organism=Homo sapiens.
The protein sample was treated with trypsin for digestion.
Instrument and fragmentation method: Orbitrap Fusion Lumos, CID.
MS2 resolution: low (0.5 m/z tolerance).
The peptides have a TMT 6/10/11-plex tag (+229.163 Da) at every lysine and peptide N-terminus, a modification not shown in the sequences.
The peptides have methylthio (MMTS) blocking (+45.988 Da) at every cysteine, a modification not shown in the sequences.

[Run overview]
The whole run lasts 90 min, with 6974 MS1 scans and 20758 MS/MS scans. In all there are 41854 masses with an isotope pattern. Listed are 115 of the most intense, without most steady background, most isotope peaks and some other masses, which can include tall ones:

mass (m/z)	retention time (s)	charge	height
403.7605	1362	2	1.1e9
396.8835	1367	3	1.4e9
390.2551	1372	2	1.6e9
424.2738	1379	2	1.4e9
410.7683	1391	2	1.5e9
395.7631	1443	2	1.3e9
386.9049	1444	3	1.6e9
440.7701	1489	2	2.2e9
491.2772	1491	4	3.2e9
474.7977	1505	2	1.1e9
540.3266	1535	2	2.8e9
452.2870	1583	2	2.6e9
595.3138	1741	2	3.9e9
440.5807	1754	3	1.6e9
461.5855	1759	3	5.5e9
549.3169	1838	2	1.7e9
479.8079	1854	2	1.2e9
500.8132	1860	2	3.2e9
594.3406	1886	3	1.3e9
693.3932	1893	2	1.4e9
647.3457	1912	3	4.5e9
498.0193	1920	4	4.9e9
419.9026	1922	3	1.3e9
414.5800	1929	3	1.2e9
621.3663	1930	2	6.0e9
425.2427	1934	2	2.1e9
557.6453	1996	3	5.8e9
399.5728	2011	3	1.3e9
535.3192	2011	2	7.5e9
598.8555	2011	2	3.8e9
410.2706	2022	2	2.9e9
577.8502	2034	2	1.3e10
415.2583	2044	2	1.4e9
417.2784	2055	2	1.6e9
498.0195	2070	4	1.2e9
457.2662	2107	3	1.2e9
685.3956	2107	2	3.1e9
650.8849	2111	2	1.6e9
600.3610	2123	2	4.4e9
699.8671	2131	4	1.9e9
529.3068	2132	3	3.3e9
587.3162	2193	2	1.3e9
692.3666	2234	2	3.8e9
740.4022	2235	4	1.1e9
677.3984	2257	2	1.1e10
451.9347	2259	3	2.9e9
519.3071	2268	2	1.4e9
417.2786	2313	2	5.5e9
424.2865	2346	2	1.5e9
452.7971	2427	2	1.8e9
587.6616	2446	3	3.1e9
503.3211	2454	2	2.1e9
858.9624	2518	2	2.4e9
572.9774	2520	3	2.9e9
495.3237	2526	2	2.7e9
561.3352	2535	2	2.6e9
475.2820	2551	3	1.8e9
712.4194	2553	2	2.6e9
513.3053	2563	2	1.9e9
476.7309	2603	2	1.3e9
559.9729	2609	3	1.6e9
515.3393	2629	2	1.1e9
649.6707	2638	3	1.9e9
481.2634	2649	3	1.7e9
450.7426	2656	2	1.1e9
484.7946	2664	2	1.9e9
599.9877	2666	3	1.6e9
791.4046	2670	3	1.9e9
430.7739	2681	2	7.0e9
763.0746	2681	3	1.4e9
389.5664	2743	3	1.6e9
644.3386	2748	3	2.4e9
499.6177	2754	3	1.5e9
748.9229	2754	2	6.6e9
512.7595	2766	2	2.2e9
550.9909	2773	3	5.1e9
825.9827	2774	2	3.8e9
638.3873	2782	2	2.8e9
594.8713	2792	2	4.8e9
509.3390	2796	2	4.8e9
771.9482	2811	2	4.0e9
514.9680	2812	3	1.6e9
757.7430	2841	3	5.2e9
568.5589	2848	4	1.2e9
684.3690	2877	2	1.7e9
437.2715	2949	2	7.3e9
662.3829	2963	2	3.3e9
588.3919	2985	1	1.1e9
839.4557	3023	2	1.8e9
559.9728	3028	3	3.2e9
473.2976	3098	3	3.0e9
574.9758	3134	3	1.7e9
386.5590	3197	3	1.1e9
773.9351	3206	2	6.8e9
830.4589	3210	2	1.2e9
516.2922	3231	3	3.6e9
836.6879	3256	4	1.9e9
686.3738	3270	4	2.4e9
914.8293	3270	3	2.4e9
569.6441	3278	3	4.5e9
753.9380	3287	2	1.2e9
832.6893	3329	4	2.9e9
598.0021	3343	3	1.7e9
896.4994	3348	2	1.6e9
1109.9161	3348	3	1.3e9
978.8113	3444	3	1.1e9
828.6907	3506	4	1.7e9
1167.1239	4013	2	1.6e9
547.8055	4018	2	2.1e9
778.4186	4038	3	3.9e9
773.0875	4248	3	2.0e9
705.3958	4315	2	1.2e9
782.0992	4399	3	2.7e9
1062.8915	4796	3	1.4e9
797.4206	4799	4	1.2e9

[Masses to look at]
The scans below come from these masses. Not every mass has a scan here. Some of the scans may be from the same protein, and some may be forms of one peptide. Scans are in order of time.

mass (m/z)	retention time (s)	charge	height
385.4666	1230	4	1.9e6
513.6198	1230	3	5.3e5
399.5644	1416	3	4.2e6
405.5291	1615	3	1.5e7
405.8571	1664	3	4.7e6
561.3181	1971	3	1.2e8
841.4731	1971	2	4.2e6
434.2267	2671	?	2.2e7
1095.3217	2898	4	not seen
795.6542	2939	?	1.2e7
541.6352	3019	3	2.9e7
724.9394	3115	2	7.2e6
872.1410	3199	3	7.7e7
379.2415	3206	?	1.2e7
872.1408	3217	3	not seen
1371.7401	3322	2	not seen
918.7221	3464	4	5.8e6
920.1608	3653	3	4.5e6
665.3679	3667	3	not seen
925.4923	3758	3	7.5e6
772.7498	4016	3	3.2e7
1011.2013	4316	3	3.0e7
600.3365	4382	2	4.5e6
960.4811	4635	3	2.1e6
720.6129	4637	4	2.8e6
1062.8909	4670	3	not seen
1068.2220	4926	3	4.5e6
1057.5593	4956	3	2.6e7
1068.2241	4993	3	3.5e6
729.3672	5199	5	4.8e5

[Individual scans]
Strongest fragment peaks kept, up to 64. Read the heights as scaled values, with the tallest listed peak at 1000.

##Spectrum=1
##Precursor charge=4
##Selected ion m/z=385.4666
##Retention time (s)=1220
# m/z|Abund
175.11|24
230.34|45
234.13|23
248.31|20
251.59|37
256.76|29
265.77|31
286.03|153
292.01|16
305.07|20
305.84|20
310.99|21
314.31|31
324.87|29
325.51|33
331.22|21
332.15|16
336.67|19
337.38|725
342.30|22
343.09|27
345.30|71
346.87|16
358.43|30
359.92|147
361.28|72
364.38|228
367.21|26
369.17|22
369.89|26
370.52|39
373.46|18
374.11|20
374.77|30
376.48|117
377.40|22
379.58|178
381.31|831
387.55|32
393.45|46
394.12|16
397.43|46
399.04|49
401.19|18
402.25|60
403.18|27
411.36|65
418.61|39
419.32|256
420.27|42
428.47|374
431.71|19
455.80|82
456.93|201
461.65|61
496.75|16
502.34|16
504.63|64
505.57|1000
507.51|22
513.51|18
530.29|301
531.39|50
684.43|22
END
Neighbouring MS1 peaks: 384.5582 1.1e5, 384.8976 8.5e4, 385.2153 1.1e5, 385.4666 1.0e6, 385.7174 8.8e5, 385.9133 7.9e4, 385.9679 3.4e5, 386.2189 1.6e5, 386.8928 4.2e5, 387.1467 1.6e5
Peak labels: 505.57 y7++ | 381.31 precursor-H2O++++ | 337.38 y7+++ | 428.47 y5++ | 530.29 b3 | 419.32 y5-H2O++ | 456.93 y6++ | 286.03 y5+++ or y2-H2O | 359.92 y4++ | 455.80 b9+++ | 361.28 y3 | 345.30 b1 | 402.25 b2 | 531.39 b3 iso1 | 175.11 y1 | 684.43 b5
Leading candidate: DGQPGHKGER, 99%
From: Collagen alpha-2(I) chain (COL1A2, P08123)

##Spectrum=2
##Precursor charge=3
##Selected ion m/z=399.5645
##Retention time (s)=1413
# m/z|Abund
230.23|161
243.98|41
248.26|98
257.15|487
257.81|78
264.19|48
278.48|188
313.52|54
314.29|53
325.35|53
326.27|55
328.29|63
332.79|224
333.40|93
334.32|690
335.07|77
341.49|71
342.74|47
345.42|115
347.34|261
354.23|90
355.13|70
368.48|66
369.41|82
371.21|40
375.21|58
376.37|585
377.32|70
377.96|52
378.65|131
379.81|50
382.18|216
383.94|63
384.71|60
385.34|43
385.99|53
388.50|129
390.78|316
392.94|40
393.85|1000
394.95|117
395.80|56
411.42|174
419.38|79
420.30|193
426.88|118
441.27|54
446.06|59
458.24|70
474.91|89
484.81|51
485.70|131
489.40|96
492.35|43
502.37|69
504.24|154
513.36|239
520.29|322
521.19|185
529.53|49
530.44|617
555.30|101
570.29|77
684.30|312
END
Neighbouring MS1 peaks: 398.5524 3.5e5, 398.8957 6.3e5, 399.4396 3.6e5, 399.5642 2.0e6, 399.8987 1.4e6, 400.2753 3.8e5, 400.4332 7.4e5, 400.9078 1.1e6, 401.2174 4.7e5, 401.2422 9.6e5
Against scan 1, the neutral mass is about 342.17 Da lighter. The peaks in common include scan 1's b1, b3 and b5. Moved by the same mass, divided by the ion's charge: that scan's y7++ to 334.32 (y4++ here).
Peak labels: 393.85 precursor-H2O+++ | 334.32 y4++ | 530.44 b3 | 376.37 y1 | 684.30 b5 | 513.36 y2 | 411.42 b6++ | 426.88 y6++ | 345.42 b1 | 570.29 y3 | 377.32 y1 iso1 | 502.37 a3
Leading candidate: DGQPGHK, 95%
From: Collagen alpha-2(I) chain (COL1A2, P08123)

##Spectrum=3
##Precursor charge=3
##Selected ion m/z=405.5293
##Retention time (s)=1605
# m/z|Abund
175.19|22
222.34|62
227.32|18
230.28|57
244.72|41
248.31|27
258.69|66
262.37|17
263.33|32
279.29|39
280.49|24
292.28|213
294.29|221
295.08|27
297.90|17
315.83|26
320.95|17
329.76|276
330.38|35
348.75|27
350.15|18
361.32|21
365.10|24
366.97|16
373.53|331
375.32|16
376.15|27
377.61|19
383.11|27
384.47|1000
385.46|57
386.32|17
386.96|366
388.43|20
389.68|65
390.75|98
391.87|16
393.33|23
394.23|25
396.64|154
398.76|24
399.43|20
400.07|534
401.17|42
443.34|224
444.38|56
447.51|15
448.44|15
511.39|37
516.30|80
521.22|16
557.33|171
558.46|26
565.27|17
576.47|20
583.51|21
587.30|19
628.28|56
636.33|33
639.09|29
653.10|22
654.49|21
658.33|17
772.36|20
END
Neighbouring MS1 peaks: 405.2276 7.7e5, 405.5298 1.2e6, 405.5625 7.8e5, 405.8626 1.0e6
Peak labels: 386.96 b5++ | 329.76 b4++ | 443.34 y4 | 294.29 b3++ | 557.33 y5 | 516.30 b2 | 222.34 y4++ | 628.28 y6 | 444.38 y4 iso1 | 279.29 y5++ | 558.46 y5 iso1 | 175.19 y1
Leading candidate: CHAANPNGR, 95%
From: Fibrinogen beta chain (FGB, P02675)

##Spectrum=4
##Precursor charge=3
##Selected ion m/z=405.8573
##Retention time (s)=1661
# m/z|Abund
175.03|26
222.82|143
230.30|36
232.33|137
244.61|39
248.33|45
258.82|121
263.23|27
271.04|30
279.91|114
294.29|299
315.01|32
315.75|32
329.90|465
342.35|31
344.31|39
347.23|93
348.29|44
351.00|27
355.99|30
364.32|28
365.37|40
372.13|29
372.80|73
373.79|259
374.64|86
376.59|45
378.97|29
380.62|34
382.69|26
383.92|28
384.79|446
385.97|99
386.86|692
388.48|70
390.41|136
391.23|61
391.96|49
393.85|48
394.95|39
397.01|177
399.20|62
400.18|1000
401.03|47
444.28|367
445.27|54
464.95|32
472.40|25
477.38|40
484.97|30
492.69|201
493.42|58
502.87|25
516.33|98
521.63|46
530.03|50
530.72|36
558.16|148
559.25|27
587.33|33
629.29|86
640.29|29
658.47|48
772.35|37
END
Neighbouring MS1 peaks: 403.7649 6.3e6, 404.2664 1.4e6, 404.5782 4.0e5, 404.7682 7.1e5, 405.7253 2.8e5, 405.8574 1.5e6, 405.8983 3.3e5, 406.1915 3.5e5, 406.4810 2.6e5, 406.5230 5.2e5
Against scan 3, the neutral mass is about 0.98 Da heavier. The peaks in common include that scan's b2, b3++, b4++, b5++, y1 and y4++.
Peak labels: 400.18 precursor-H2O+++ | 386.86 b5++ | 329.90 b4++ | 444.28 y4 | 294.29 b3++ | 492.69 b7++ | 558.16 y5 | 222.82 y4++ | 232.33 y2 | 258.82 b2++ | 279.91 y5++ | 516.33 b2 | 347.23 y3 | 629.29 y6 | 445.27 y4 iso1 | 658.47 b4 | 772.35 b5 | 587.33 b3 | 175.03 y1
Leading candidate: CHAANPN(+0.98)GR, 99%
From: Fibrinogen beta chain (FGB, P02675)

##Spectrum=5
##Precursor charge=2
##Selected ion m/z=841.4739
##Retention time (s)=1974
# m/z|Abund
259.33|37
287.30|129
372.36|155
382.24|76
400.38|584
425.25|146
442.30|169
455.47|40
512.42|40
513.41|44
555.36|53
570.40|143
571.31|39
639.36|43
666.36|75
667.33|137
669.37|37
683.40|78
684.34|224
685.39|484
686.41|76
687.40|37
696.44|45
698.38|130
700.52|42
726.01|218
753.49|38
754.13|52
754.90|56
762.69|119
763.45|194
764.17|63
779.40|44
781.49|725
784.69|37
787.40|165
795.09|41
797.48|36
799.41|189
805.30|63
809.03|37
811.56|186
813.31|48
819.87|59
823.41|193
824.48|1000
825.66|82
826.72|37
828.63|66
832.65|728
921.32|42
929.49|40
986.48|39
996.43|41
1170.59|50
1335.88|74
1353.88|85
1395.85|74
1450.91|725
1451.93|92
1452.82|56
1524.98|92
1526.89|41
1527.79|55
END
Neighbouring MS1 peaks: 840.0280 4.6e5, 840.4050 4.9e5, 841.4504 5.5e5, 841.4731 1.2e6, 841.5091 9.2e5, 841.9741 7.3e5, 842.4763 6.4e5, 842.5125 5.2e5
Peak labels: 1450.91 b12 | 726.01 b12++ | 698.38 y13++ | 287.30 b1 | 1451.93 b12 iso1 | 1395.85 y13 | 1335.88 b11 | 1170.59 y10 | 696.44 b6 | 455.47 b3 | 512.42 b4 | 929.49 y7 | 753.49 b7 | 259.33 a1
Leading candidate: GPAGPSGPAGKDGR, 99%
From: Collagen alpha-2(I) chain (COL1A2, P08123)

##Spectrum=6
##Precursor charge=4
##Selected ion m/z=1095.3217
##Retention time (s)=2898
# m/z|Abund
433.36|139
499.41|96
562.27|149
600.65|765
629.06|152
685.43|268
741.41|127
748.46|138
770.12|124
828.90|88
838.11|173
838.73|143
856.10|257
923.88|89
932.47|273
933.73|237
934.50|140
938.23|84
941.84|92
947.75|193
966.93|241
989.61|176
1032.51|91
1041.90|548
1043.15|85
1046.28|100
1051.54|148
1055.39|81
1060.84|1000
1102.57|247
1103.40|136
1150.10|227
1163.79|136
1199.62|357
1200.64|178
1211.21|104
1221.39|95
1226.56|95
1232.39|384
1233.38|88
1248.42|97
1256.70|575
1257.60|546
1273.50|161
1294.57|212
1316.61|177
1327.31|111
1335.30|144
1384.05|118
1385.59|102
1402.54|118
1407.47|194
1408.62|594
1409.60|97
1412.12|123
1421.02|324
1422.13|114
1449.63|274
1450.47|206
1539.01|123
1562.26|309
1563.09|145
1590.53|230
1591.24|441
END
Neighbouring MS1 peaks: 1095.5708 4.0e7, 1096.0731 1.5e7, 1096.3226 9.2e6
Peak labels: 1060.84 b28+++ | 600.65 y10++ | 1256.70 y11 or b20++ | 1041.90 b27+++ | 1232.39 y33+++ | 1199.62 y10 | 1421.02 b24++ | 1562.26 b27++ | 932.47 y7 | 685.43 b5 | 856.10 b14++ | 1102.57 y9 | 1590.53 b28++ | 1200.64 y10 iso1 | 989.61 y8 | 629.06 y11++ | 562.27 y3 | 433.36 y2 | 748.46 y5 | 1103.40 y9 iso1 | 1163.79 b18++ | 741.41 y13++ | 770.12 y14++ | 1327.31 y36+++ | 1385.59 b23++ | 499.41 b3
Leading candidate: GLVGEP(+15.99)GPAGSKGESGNKGEP(+15.99)GSAGPQGPP(+15.99)GPSGEEGK, 35%; something unlisted, 65%
From: Collagen alpha-2(I) chain (COL1A2, P08123), if the peptide is right

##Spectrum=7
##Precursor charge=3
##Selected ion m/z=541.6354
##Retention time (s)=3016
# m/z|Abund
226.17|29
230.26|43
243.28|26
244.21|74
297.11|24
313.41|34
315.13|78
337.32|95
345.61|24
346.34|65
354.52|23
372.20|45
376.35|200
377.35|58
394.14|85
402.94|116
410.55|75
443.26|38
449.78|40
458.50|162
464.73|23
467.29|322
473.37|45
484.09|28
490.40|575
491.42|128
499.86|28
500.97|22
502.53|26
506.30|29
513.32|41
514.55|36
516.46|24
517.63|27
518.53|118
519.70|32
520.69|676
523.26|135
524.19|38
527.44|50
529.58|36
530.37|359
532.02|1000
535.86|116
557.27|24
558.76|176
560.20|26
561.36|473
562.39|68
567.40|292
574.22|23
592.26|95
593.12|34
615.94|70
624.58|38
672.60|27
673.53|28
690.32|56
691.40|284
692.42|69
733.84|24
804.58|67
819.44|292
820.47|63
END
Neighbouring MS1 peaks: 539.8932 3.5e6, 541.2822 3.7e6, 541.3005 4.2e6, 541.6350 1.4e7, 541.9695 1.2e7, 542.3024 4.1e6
Peak labels: 532.02 b8++ | 490.40 y2 | 561.36 y3 | 819.44 b6 | 691.40 b5 | 376.35 y1 | 458.50 b7-H2O++ or y6-NH3++ | 535.86 precursor-H2O+++ | 402.94 y5++ | 337.32 b5-H2O++ | 592.26 b4 | 692.42 b5 iso1 | 562.39 y3 iso1 | 804.58 y5 | 820.47 b6 iso1 | 377.35 y1 iso1 | 690.32 y4 | 593.12 b4 iso1
Leading candidate: GGFTVQNEANK, 99%
From: Fibrinogen beta chain (FGB, P02675)

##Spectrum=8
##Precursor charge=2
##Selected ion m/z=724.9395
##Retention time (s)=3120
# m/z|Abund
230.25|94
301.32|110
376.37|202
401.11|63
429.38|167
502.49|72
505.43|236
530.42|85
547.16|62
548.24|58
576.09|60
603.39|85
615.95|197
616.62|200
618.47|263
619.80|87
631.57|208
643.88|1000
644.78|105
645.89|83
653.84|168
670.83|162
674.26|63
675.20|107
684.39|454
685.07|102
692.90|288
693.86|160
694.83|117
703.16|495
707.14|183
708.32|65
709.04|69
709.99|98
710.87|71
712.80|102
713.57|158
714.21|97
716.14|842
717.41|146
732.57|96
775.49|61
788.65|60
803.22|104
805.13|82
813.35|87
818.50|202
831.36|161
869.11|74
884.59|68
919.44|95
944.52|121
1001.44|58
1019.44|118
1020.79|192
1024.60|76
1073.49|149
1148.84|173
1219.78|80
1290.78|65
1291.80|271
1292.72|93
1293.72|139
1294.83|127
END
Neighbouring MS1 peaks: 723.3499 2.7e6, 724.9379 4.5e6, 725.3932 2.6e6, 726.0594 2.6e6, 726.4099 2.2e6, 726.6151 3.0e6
Peak labels: 716.14 precursor-H2O++ | 618.47 y3 | 505.43 y2 | 631.57 b4 | 818.50 y5 | 376.37 y1 | 1020.79 y7 | 1148.84 y8 | 429.38 b2 | 717.41 y4 | 944.52 b7 | 301.32 b1 | 732.57 b5 | 919.44 y6 | 530.42 b3 | 502.49 a3
Leading candidate: AQTTTVLEK, 99%
From: Integrin alpha-X (ITGAX, P20702)

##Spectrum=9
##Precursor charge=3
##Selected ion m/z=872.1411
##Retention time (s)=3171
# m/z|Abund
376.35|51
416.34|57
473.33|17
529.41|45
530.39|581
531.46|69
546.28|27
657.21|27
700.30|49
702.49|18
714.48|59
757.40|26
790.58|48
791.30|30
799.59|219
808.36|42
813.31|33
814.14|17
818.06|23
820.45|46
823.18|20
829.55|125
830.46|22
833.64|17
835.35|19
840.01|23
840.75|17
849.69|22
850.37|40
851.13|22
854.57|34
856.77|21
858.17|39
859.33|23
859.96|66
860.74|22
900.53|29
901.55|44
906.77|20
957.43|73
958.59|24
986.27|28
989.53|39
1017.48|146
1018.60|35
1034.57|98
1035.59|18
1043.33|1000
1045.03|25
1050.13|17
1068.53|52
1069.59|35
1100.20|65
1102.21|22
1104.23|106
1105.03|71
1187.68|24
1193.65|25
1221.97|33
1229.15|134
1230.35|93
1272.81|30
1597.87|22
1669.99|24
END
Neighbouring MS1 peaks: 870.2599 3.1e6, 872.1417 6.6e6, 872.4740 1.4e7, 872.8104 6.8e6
Peak labels: 1043.33 b17++ | 530.39 y3 | 799.59 y12++ | 1017.48 b8 | 829.55 b12++ | 531.46 y3 iso1 | 1100.20 y18++ | 714.48 y10++ | 376.35 y1 | 700.30 b5 | 529.41 b3 | 901.55 y14++ | 858.17 b13++ | 1018.60 b8 iso1 | 813.31 b6 | 900.53 y7 | 1187.68 b10 | 1597.87 y12 | 702.49 y5 | 814.14 b6 iso1
Leading candidate: GEP(+15.99)GNIGFP(+15.99)GP(+15.99)KGPTGDPGK, 60%; something unlisted, 40%
From: Collagen alpha-2(I) chain (COL1A2, P08123), if the peptide is right

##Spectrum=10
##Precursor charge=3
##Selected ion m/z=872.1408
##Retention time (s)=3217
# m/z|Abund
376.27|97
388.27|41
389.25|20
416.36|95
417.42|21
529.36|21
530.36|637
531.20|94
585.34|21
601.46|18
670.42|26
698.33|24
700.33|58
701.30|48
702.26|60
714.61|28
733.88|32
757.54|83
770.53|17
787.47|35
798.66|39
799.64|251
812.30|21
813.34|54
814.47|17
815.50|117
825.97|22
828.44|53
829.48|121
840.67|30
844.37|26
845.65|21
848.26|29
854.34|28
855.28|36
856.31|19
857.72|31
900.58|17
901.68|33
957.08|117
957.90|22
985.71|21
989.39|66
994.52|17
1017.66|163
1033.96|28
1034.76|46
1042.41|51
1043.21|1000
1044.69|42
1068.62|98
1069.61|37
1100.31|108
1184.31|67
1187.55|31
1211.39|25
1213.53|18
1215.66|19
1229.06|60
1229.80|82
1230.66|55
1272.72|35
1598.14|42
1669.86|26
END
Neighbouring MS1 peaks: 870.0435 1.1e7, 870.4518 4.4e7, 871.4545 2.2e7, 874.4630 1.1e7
Peak labels: 1043.21 b17++ | 530.36 y3 | 799.64 y12++ | 1017.66 b8 | 829.48 b12++ | 957.08 b15++ | 1100.31 y18++ | 376.27 y1 | 416.36 b2 | 531.20 y3 iso1 | 702.26 y5 | 700.33 b5 | 813.34 b6 | 388.27 a2 | 901.68 y14++ | 1187.55 b10 | 714.61 y10++ | 417.42 b2 iso1 | 585.34 b10-H2O++ | 529.36 b3 | 985.71 b16++ | 814.47 b6 iso1 | 900.58 y7
Leading candidate: GEP(+15.99)GNIGFP(+15.99)GP(+15.99)KGPTGDPGK, 55%; something unlisted, 45%
From: Collagen alpha-2(I) chain (COL1A2, P08123), if the peptide is right

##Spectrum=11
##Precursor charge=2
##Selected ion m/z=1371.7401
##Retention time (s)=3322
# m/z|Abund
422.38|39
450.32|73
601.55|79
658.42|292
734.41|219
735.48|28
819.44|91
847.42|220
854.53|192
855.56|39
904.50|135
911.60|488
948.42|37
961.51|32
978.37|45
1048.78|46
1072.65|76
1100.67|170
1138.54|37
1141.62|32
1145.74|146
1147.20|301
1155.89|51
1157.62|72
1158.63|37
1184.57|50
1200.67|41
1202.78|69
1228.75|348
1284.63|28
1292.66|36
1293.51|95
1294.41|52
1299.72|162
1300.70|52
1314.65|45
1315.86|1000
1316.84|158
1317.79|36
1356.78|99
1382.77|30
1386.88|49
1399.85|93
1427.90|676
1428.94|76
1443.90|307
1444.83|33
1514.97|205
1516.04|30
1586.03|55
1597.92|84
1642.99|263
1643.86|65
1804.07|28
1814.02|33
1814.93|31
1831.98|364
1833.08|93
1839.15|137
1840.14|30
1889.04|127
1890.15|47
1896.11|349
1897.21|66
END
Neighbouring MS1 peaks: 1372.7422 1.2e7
Peak labels: 1315.86 y12 | 1427.90 b14 | 911.60 y8 | 1831.98 b18 | 1896.11 y20 | 1228.75 b11 | 1443.90 y14 | 1147.20 y24++ | 658.42 y5 | 1642.99 y17 | 847.42 b6 | 734.41 b5 | 1514.97 y15 | 854.53 y7 | 1100.67 b9 | 1299.72 b12 | 1316.84 y12 iso1 | 1145.74 y10 | 1839.15 y19 | 904.50 b7 | 1889.04 b19 | 1356.78 b13 | 1399.85 a14 | 1833.08 b18 iso1 | 819.44 a6 | 1597.92 b16 | 601.55 y4 | 1428.94 b14 iso1 | 1072.65 a9 | 450.32 b2 | 1157.62 b10 | 1202.78 y11 | 1897.21 y20 iso1 | 1643.86 y17 iso1 | 1586.03 y16 | 1300.70 b12 iso1 | 1386.88 y13 | 1890.15 b19 iso1 | 1048.78 y9 | 1200.67 a11 | 422.38 a2 | 855.56 y7 iso1 | 1158.63 b10 iso1 | 1814.02 b18-H2O | 1444.83 y14 iso1 | 1840.14 y19 iso1 | 1516.04 y15 iso1 | 735.48 b5 iso1 | 1804.07 a18
Leading candidate: GYP(+15.99)GNIGPVGAAGAP(+15.99)GPHGPVGPAGK, 70%; something unlisted, 30%
From: Collagen alpha-2(I) chain (COL1A2, P08123), if the peptide is right

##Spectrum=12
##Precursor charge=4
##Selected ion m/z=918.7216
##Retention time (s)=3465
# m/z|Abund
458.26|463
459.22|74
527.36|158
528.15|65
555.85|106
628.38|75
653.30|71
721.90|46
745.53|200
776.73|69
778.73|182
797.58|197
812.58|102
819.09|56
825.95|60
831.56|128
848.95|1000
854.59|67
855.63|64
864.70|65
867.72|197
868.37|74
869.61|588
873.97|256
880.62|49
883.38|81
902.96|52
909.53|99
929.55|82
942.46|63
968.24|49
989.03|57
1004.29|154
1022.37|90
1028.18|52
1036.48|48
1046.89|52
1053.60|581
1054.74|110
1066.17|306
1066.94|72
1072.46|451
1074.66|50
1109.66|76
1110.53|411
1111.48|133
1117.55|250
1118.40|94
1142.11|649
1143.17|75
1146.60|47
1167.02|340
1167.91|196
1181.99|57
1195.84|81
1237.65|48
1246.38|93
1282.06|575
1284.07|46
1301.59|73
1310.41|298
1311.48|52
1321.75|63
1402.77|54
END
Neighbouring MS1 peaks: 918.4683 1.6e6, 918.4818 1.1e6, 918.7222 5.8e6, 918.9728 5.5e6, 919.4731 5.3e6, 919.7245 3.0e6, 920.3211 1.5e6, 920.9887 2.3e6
Peak labels: 869.61 y9 | 1053.60 y11 | 1282.06 b24++ | 458.26 y4 | 1110.53 y12 | 1167.02 b21++ | 1310.41 b25++ | 873.97 y20-H2O++ | 1117.55 b20++ | 527.36 y11++ | 1004.29 b17++ | 1111.48 y12 iso1 | 1054.74 y11 iso1 | 555.85 y12++ | 812.58 y8 | 1246.38 b23++ | 883.38 y20++ | 1195.84 b22++ | 628.38 y6 | 459.22 y4 iso1 | 1321.75 y15-H2O | 968.24 y22++ | 1036.48 y11-NH3
Leading candidate: GPSGPP(+15.99)GP(+15.99)DGNKGEP(+15.99)GVVGAVGTAGPSGPSGLPGER, 15%; GPSGP(+15.99)P(+15.99)GPDGNKGEP(+15.99)GVVGAVGTAGPSGPSGLPGER, 15%; something unlisted, 70%
The fragments leave the site open.
From: Collagen alpha-2(I) chain (COL1A2, P08123), if the peptide is right

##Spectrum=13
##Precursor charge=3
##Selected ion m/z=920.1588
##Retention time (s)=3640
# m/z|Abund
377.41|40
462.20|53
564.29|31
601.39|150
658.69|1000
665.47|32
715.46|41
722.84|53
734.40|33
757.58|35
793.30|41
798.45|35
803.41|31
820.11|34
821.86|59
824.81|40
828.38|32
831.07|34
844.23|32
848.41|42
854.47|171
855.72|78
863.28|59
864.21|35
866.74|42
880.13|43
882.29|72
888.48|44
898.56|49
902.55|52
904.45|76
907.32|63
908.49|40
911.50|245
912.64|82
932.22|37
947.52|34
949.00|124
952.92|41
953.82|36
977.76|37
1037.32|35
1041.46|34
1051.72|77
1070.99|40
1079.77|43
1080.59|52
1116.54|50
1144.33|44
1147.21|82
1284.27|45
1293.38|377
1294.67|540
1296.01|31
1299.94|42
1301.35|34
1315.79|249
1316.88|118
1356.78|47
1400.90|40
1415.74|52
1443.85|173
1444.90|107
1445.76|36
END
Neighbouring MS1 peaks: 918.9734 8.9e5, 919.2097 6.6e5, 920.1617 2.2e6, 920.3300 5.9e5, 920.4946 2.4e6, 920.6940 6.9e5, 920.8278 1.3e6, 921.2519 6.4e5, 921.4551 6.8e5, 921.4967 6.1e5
Peak labels: 658.69 y5 or y12++ | 1315.79 y12 or b12 | 911.50 y8 | 1443.85 y14 or b14 | 854.47 y7 | 601.39 y4 | 912.64 y8 iso1 | 904.45 b7 | 1116.54 b9 | 1079.77 b22++ | 757.58 y6 | 734.40 b5
Leading candidate: GYP(+15.99)GNIGP(+15.99)VGAAGAP(+15.99)GPHGPVGPAGK, 30%; something unlisted, 70%
From: Collagen alpha-2(I) chain (COL1A2, P08123), if the peptide is right

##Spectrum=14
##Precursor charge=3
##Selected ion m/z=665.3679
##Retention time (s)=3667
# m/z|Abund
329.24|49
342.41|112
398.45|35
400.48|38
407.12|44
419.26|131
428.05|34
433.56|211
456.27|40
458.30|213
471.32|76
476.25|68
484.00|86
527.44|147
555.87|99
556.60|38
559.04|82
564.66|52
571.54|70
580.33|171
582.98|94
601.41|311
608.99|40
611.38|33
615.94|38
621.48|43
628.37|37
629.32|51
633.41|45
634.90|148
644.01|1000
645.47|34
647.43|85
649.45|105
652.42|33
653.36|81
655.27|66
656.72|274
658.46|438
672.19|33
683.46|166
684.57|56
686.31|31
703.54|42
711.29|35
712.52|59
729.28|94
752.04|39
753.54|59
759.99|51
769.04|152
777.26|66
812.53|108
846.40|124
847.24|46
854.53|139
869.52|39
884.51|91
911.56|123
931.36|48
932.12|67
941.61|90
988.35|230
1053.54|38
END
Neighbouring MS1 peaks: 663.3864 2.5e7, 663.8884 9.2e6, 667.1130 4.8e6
Peak labels: 458.30 y4 | 769.04 b16++ | 527.44 y11++ | 846.40 b18++ | 812.53 y8 | 555.87 y12++ | 884.51 b8 | 941.61 b9 | 571.54 y5 | 329.24 b1 | 869.52 y9 | 1053.54 y11 | 628.37 y6 | 611.38 y6-NH3
Leading candidate: VVGAVGTAGPSGPSGLPGER, 99%
From: Collagen alpha-2(I) chain (COL1A2, P08123)

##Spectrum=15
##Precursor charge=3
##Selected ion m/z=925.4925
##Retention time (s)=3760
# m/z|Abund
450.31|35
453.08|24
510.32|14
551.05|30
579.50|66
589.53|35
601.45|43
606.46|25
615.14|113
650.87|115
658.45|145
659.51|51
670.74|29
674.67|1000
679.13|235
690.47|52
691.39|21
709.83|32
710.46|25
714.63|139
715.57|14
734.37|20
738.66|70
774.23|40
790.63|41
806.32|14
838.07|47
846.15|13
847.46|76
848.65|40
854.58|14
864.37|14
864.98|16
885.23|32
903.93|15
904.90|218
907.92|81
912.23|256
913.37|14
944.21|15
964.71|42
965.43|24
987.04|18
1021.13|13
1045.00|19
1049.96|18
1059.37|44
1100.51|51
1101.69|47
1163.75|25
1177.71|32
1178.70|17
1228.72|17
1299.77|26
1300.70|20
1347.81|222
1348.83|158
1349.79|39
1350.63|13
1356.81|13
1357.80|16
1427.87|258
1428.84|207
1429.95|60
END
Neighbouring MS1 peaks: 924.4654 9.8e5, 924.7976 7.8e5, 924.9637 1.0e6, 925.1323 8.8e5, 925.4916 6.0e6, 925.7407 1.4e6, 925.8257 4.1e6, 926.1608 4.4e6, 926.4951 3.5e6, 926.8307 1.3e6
Peak labels: 674.67 y12++ | 1427.87 b14 | 679.13 b13++ | 1347.81 y12 | 1428.84 b14 iso1 | 1348.83 y12 iso1 | 658.45 y5 | 714.63 b14++ | 615.14 b11++ | 847.46 b6 | 738.66 y14++ | 1100.51 b9 | 659.51 y5 iso1 | 838.07 y17++ | 1059.37 b21++ | 601.45 y4 | 964.71 y20++ | 790.63 b16-H2O++ | 848.65 b6 iso1 | 774.23 y15++ | 589.53 y10++ | 450.31 b2 | 1177.71 y10 | 1299.77 b12 | 1300.70 b12 iso1 | 1178.70 y10 iso1 | 1228.72 b11 | 1356.81 b13
Leading candidate: GYP(+15.99)GNIGPVGAAGAP(+15.99)GP(+15.99)HGP(+15.99)VGPAGK, 30%; GYP(+15.99)GNIGPVGAAGAP(+15.99)GP(+15.99)H(+15.99)GPVGPAGK, 10%; something unlisted, 60%
The fragments leave the site open.
From: Collagen alpha-2(I) chain (COL1A2, P08123), if the peptide is right

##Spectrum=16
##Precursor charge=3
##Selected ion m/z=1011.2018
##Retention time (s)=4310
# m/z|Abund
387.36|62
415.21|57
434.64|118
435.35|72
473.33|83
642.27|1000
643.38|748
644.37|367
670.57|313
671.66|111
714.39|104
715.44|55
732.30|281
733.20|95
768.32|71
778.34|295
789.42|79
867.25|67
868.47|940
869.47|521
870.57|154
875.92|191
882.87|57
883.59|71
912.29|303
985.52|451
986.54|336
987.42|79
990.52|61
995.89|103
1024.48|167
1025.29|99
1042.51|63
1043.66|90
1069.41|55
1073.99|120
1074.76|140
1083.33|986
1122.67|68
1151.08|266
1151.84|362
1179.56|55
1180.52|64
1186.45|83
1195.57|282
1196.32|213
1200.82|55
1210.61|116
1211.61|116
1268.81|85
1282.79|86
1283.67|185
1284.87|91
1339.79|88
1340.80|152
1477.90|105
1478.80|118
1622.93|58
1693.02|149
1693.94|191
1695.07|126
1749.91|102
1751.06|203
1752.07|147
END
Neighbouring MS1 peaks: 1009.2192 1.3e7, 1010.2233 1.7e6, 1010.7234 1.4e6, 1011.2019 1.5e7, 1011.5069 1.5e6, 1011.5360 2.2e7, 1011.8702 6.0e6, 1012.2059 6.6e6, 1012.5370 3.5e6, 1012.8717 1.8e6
Peak labels: 642.27 y11++ | 868.47 y7 | 643.38 y4 | 869.47 y7 iso1 | 985.52 b9 | 644.37 y4 iso1 | 986.54 b9 iso1 | 670.57 y12++ | 778.34 y15++ | 1195.57 b26++ | 732.30 b6 | 875.92 b19++ | 1024.48 b10-H2O or y21++ | 1478.80 b15 iso1 | 1210.61 b12 | 1477.90 b15 | 714.39 y5 | 995.89 y20++ | 1749.91 b19 | 733.20 b6 iso1 | 1339.79 y12 | 1282.79 y11 | 473.33 y2 | 789.42 b7 | 1042.51 b10 | 882.87 y17++ | 715.44 y5 iso1
Leading candidate: GSDGSVGPVGPAGPIGSAGPP(+15.99)GFPGAP(+15.99)GPK, 35%; something unlisted, 65%
From: Collagen alpha-2(I) chain (COL1A2, P08123), if the peptide is right

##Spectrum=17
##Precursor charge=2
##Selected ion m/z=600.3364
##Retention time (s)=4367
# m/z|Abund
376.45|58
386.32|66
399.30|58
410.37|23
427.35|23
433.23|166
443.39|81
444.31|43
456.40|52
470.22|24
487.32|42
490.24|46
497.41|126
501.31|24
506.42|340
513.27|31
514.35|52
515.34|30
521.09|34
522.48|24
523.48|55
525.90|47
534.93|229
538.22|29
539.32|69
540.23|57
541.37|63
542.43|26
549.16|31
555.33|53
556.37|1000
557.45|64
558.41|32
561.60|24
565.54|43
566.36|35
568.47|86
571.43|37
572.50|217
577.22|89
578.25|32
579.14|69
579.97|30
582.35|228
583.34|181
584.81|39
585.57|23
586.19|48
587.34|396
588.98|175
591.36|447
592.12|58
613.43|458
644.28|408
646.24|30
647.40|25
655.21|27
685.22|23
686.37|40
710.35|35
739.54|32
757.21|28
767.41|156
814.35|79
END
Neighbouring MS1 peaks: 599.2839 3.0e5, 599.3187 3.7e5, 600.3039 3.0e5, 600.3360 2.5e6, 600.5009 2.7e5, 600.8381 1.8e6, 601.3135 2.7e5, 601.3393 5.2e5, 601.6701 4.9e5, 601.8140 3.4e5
Peak labels: 556.37 b4 | 613.43 b5 | 591.36 precursor-H2O++ | 644.28 y7 | 587.34 y6 | 433.23 y4 | 767.41 b7 | 443.39 b3 | 386.32 b2 | 557.45 b4 iso1 | 490.24 y5
Leading candidate: GVGLGPGPM(+15.99)GL, 85%; GVGLGPGP(+15.99)MGL, 15%
The fragments leave the site open.
From: Collagen alpha-2(I) chain (COL1A2, P08123)

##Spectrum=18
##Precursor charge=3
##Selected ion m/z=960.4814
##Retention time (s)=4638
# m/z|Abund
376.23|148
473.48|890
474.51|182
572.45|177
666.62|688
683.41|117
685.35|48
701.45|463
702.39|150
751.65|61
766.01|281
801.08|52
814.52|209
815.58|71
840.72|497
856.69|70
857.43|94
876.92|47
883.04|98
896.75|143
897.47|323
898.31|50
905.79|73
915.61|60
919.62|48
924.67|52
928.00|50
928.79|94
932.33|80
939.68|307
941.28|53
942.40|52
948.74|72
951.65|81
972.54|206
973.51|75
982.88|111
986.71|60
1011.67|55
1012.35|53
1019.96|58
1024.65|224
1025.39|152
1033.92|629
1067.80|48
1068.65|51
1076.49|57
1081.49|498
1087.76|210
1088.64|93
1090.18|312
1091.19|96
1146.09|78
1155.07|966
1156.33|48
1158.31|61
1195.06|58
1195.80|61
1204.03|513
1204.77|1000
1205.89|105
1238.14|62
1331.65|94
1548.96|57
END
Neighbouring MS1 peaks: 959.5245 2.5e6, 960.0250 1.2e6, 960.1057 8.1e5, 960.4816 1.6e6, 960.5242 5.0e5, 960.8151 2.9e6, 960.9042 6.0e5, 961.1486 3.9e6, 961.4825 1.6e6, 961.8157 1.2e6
Peak labels: 473.48 y2 | 666.62 b7++ or y10-H2O++ | 1033.92 b14++ | 1204.03 b17++ | 1081.49 b15-H2O++ or b15-NH3++ | 840.72 b10++ | 701.45 y4 | 1090.18 b15++ | 766.01 b9++ or y12-H2O++ | 1024.65 b14-H2O++ | 1087.76 y8 or b5 | 814.52 y5 | 972.54 y7 | 474.51 y2 iso1 | 572.45 y3 | 702.39 y4 iso1 | 376.23 y1 | 896.75 b11++ or y14++ | 683.41 y4-H2O | 982.88 b13++ | 1331.65 b7 | 973.51 y7 iso1 | 815.58 y5 iso1 | 915.61 y6 | 986.71 b4 | 1195.06 b17-H2O++ | 1548.96 y12
Leading candidate: KCSYTEDAQCIDGTIEVPK, 99%
From: Beta-2-glycoprotein 1 (APOH, P02749)

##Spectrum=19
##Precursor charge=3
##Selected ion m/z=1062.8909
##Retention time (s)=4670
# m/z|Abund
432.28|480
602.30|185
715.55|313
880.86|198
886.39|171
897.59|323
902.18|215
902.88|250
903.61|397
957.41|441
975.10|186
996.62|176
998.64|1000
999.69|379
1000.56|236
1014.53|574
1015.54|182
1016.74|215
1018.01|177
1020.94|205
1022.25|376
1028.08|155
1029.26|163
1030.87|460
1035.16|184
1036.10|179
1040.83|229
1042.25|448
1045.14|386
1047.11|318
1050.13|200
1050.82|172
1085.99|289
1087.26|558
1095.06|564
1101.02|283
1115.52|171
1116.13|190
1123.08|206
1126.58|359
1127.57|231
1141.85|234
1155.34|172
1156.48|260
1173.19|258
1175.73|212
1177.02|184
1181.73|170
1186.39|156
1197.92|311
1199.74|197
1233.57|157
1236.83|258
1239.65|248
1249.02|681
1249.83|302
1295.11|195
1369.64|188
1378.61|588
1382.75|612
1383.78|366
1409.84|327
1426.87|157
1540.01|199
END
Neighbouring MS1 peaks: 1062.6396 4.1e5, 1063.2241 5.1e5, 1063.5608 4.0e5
Peak labels: 998.64 y10 | 1382.75 b14 | 1378.61 b29++ | 1014.53 b10 | 1095.06 b23++ | 1087.26 y23++ | 432.28 y4 | 1030.87 b21++ | 957.41 b9 | 999.69 y10 iso1 | 1022.25 b21-H2O++ | 1383.78 b14 iso1 | 1126.58 y12 | 1409.84 y15 | 715.55 y7 | 1236.83 b26++ | 1239.65 y13 | 1127.57 y12 iso1 | 602.30 y6 | 1015.54 b10 iso1 | 996.62 b10-H2O | 886.39 b8 | 1115.52 y24++
Leading candidate: GPSGEAGTAGPP(+15.99)GTP(+15.99)GPQGLLGAP(+15.99)GILGLP(+15.99)GSR, 35%; something unlisted, 65%
From: Collagen alpha-2(I) chain (COL1A2, P08123), if the peptide is right

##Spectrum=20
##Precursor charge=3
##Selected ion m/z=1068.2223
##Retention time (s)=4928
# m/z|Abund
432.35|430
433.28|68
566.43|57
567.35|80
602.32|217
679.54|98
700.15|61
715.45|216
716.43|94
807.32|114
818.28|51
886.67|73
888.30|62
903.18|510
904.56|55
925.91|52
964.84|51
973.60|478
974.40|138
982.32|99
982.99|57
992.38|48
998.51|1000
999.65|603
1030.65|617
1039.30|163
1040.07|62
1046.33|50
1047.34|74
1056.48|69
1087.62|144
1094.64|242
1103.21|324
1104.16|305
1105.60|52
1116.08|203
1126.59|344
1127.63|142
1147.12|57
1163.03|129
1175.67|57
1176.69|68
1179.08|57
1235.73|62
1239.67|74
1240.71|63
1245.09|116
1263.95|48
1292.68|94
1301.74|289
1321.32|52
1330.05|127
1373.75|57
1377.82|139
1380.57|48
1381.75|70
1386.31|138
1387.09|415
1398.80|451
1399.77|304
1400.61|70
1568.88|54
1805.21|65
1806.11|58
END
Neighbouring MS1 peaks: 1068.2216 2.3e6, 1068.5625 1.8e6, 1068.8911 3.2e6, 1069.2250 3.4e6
Peak labels: 998.51 y10 | 1030.65 b10 | 999.65 y10 iso1 | 903.18 y19++ | 973.60 b9 | 1398.80 b14 | 432.35 y4 | 1126.59 y12 | 1103.21 b23++ | 1399.77 b14 iso1 | 602.32 y6 | 715.45 y7 | 1116.08 y24++ | 1039.30 b21++ | 1386.31 b29++ | 974.40 b9 iso1 | 1330.05 b28++ | 1245.09 b26++ | 982.32 y21++ | 716.43 y7 iso1 | 1239.67 y13 | 433.28 y4 iso1 | 1805.21 y19 | 1235.73 b26-H2O++ | 1806.11 y19 iso1 | 1179.08 b25-H2O++ | 1568.88 b16 | 818.28 y17++
Leading candidate: GP(+15.99)SGEAGTAGPP(+15.99)GTP(+15.99)GPQGLLGAP(+15.99)GILGLP(+15.99)GSR, 30%; something unlisted, 70%
From: Collagen alpha-2(I) chain (COL1A2, P08123), if the peptide is right

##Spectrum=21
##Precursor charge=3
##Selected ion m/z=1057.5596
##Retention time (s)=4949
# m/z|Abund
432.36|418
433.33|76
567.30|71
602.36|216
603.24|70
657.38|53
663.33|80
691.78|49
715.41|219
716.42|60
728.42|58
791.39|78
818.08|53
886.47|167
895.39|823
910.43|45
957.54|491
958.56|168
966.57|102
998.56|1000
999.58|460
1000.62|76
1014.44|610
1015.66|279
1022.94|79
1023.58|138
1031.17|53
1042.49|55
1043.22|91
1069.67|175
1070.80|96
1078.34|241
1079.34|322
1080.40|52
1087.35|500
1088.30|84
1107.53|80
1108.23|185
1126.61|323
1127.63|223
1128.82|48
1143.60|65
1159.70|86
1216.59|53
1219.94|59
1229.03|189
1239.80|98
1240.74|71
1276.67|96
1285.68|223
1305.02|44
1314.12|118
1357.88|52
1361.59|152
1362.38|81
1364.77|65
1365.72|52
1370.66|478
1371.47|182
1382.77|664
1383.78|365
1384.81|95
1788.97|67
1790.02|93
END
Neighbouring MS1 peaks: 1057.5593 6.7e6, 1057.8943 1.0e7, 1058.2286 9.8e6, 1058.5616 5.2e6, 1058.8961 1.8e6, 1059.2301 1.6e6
Peak labels: 998.56 y10 | 895.39 y19++ | 1382.77 b14 | 1014.44 b10 | 1087.35 b23++ | 957.54 b9 | 1370.66 b29++ | 999.58 y10 iso1 | 432.36 y4 | 1383.78 b14 iso1 | 1126.61 y12 | 1079.34 y23++ | 1127.63 y12 iso1 | 715.41 y7 | 602.36 y6 | 1229.03 b26++ | 1069.67 y11 | 958.56 b9 iso1 | 886.47 b8 | 966.57 b20++ | 1239.80 y13 | 1070.80 y11 iso1 | 1107.53 y24++ | 1022.94 b21++ | 433.33 y4 iso1 | 1240.74 y13 iso1 | 603.24 y6 iso1 | 1788.97 y19 | 1364.77 b14-H2O | 716.42 y7 iso1 | 728.42 b6 | 1042.49 b22-H2O++ | 818.08 y17++ | 657.38 b5 | 1365.72 b14-H2O iso1 | 910.43 b19++
Leading candidate: GPSGEAGTAGPP(+15.99)GTPGPQGLLGAP(+15.99)GILGLP(+15.99)GSR, 35%; something unlisted, 65%
From: Collagen alpha-2(I) chain (COL1A2, P08123), if the peptide is right

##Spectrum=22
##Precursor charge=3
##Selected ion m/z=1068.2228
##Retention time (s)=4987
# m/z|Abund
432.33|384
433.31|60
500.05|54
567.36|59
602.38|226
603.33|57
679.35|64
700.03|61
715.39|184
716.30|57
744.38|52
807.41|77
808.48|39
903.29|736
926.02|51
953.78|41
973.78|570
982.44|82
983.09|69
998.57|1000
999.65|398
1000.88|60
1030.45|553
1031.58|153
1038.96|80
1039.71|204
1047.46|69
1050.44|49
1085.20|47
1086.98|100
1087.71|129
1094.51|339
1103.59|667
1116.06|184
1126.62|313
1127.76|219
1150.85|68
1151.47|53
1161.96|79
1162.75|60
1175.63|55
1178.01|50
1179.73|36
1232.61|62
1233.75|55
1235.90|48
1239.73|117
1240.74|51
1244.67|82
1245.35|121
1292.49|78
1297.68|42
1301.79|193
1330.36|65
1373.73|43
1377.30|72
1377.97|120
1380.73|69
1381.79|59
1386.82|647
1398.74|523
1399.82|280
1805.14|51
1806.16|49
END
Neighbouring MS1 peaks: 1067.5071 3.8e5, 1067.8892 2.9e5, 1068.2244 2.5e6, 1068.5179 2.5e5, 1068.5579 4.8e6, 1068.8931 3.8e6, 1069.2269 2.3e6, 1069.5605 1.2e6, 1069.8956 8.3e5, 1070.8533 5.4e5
Peak labels: 998.57 y10 | 903.29 y19++ | 973.78 b20-H2O++ or y21-NH3++ | 1030.45 b10 | 1398.74 b14 | 999.65 y10 iso1 | 432.33 y4 | 1126.62 y12 | 1399.82 b14 iso1 | 602.38 y6 | 1127.76 y12 iso1 | 715.39 y7 | 1116.06 y24++ | 1031.58 b10 iso1 | 1239.73 y13 | 1086.98 y23++ | 1244.67 b26++ | 982.44 b20++ or y21++ | 1038.96 b21++ or y22++ | 1377.30 b29-H2O++ | 1380.73 b14-H2O | 1330.36 y29++ | 433.31 y4 iso1 | 1381.79 b14-H2O iso1 | 716.30 y7 iso1 | 603.33 y6 iso1 | 500.05 y10++ | 744.38 b6 | 1805.14 y19 | 926.02 b19++ | 1806.16 y19 iso1 | 1297.68 b13 | 953.78 y20++
Leading candidate: GP(+15.99)SGEAGTAGPP(+15.99)GTP(+15.99)GPQGLLGAP(+15.99)GILGLP(+15.99)GSR, 30%; something unlisted, 70%
From: Collagen alpha-2(I) chain (COL1A2, P08123), if the peptide is right

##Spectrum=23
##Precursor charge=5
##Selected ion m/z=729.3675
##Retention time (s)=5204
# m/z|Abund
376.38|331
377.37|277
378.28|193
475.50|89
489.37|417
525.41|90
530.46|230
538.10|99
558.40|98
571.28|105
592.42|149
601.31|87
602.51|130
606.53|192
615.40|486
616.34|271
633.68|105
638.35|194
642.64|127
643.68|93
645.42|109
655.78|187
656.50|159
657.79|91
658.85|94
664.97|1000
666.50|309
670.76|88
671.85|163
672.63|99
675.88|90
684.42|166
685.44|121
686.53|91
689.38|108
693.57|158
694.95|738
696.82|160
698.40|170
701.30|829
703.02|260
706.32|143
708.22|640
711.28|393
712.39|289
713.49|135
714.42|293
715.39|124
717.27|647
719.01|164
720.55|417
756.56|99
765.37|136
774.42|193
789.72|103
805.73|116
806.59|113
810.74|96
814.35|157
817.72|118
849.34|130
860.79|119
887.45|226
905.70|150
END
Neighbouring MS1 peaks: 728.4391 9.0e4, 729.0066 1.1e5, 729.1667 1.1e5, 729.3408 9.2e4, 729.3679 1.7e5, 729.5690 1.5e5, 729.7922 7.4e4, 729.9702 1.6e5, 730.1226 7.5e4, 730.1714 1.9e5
Peak labels: 489.37 y2 | 376.38 y1 | 887.45 b6 | 774.42 b5 | 602.51 y3 | 645.42 b4
Leading candidate: NSVDELNNNVEAVSQTSSSSFQYM(+15.99)YLLK selected as M+1, 90%
From: Fibrinogen beta chain (FGB, P02675)

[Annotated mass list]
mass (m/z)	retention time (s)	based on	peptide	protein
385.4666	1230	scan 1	DGQPGHKGER	COL1A2
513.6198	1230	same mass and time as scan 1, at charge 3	DGQPGHKGER	COL1A2
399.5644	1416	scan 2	DGQPGHK	COL1A2
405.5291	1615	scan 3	CHAANPNGR	FGB
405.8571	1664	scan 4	CHAANPN(+0.98)GR	FGB
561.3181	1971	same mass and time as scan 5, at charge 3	GPAGPSGPAGKDGR	COL1A2
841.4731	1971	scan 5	GPAGPSGPAGKDGR	COL1A2
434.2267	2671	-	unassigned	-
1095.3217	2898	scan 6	GLVGEP(+15.99)GPAGSKGESGNKGEP(+15.99)GSAGPQGPP(+15.99)GPSGEEGK (only a guess)	COL1A2, if the peptide is right
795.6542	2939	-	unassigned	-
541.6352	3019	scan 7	GGFTVQNEANK	FGB
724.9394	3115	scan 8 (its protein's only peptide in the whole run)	AQTTTVLEK	ITGAX (rests on one peptide)
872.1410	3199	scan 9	GEP(+15.99)GNIGFP(+15.99)GP(+15.99)KGPTGDPGK (uncertain)	COL1A2, if the peptide is right
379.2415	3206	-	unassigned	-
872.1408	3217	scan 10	GEP(+15.99)GNIGFP(+15.99)GP(+15.99)KGPTGDPGK (uncertain)	COL1A2, if the peptide is right
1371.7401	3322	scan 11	GYP(+15.99)GNIGPVGAAGAP(+15.99)GPHGPVGPAGK (uncertain)	COL1A2, if the peptide is right
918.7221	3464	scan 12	GPSGPP(+15.99)GP(+15.99)DGNKGEP(+15.99)GVVGAVGTAGPSGPSGLPGER (only a guess)	COL1A2, if the peptide is right
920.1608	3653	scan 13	GYP(+15.99)GNIGP(+15.99)VGAAGAP(+15.99)GPHGPVGPAGK (only a guess)	COL1A2, if the peptide is right
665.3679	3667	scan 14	VVGAVGTAGPSGPSGLPGER	COL1A2
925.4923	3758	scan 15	GYP(+15.99)GNIGPVGAAGAP(+15.99)GP(+15.99)HGP(+15.99)VGPAGK (only a guess)	COL1A2, if the peptide is right
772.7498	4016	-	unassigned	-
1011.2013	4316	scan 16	GSDGSVGPVGPAGPIGSAGPP(+15.99)GFPGAP(+15.99)GPK (only a guess)	COL1A2, if the peptide is right
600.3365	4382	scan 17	GVGLGPGPM(+15.99)GL (site uncertain)	COL1A2
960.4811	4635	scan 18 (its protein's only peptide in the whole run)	KCSYTEDAQCIDGTIEVPK	APOH (rests on one peptide)
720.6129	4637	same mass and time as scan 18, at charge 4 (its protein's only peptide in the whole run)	KCSYTEDAQCIDGTIEVPK	APOH (rests on one peptide)
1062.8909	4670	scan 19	GPSGEAGTAGPP(+15.99)GTP(+15.99)GPQGLLGAP(+15.99)GILGLP(+15.99)GSR (only a guess)	COL1A2, if the peptide is right
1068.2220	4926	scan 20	GP(+15.99)SGEAGTAGPP(+15.99)GTP(+15.99)GPQGLLGAP(+15.99)GILGLP(+15.99)GSR (only a guess)	COL1A2, if the peptide is right
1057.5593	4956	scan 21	GPSGEAGTAGPP(+15.99)GTPGPQGLLGAP(+15.99)GILGLP(+15.99)GSR (only a guess)	COL1A2, if the peptide is right
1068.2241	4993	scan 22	GP(+15.99)SGEAGTAGPP(+15.99)GTP(+15.99)GPQGLLGAP(+15.99)GILGLP(+15.99)GSR (only a guess)	COL1A2, if the peptide is right
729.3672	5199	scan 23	NSVDELNNNVEAVSQTSSSSFQYM(+15.99)YLLK selected as M+1	FGB

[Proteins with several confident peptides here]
- Scans 1, 2, 5, 14 and 17: 5 peptides of Collagen alpha-2(I) chain (COL1A2, P08123). These scans cover residues 85-95, 626-645, 939-948 and 1054-1067 of its 1366 residues. Scans 6, 9, 10, 11, 12, 13, 15, 16, 19, 20, 21 and 22 may belong here too.
- Scans 3, 4, 7 and 23: 3 peptides of Fibrinogen beta chain (FGB, P02675). These scans cover residues 125-152, 357-367 and 437-445 of its 491 residues.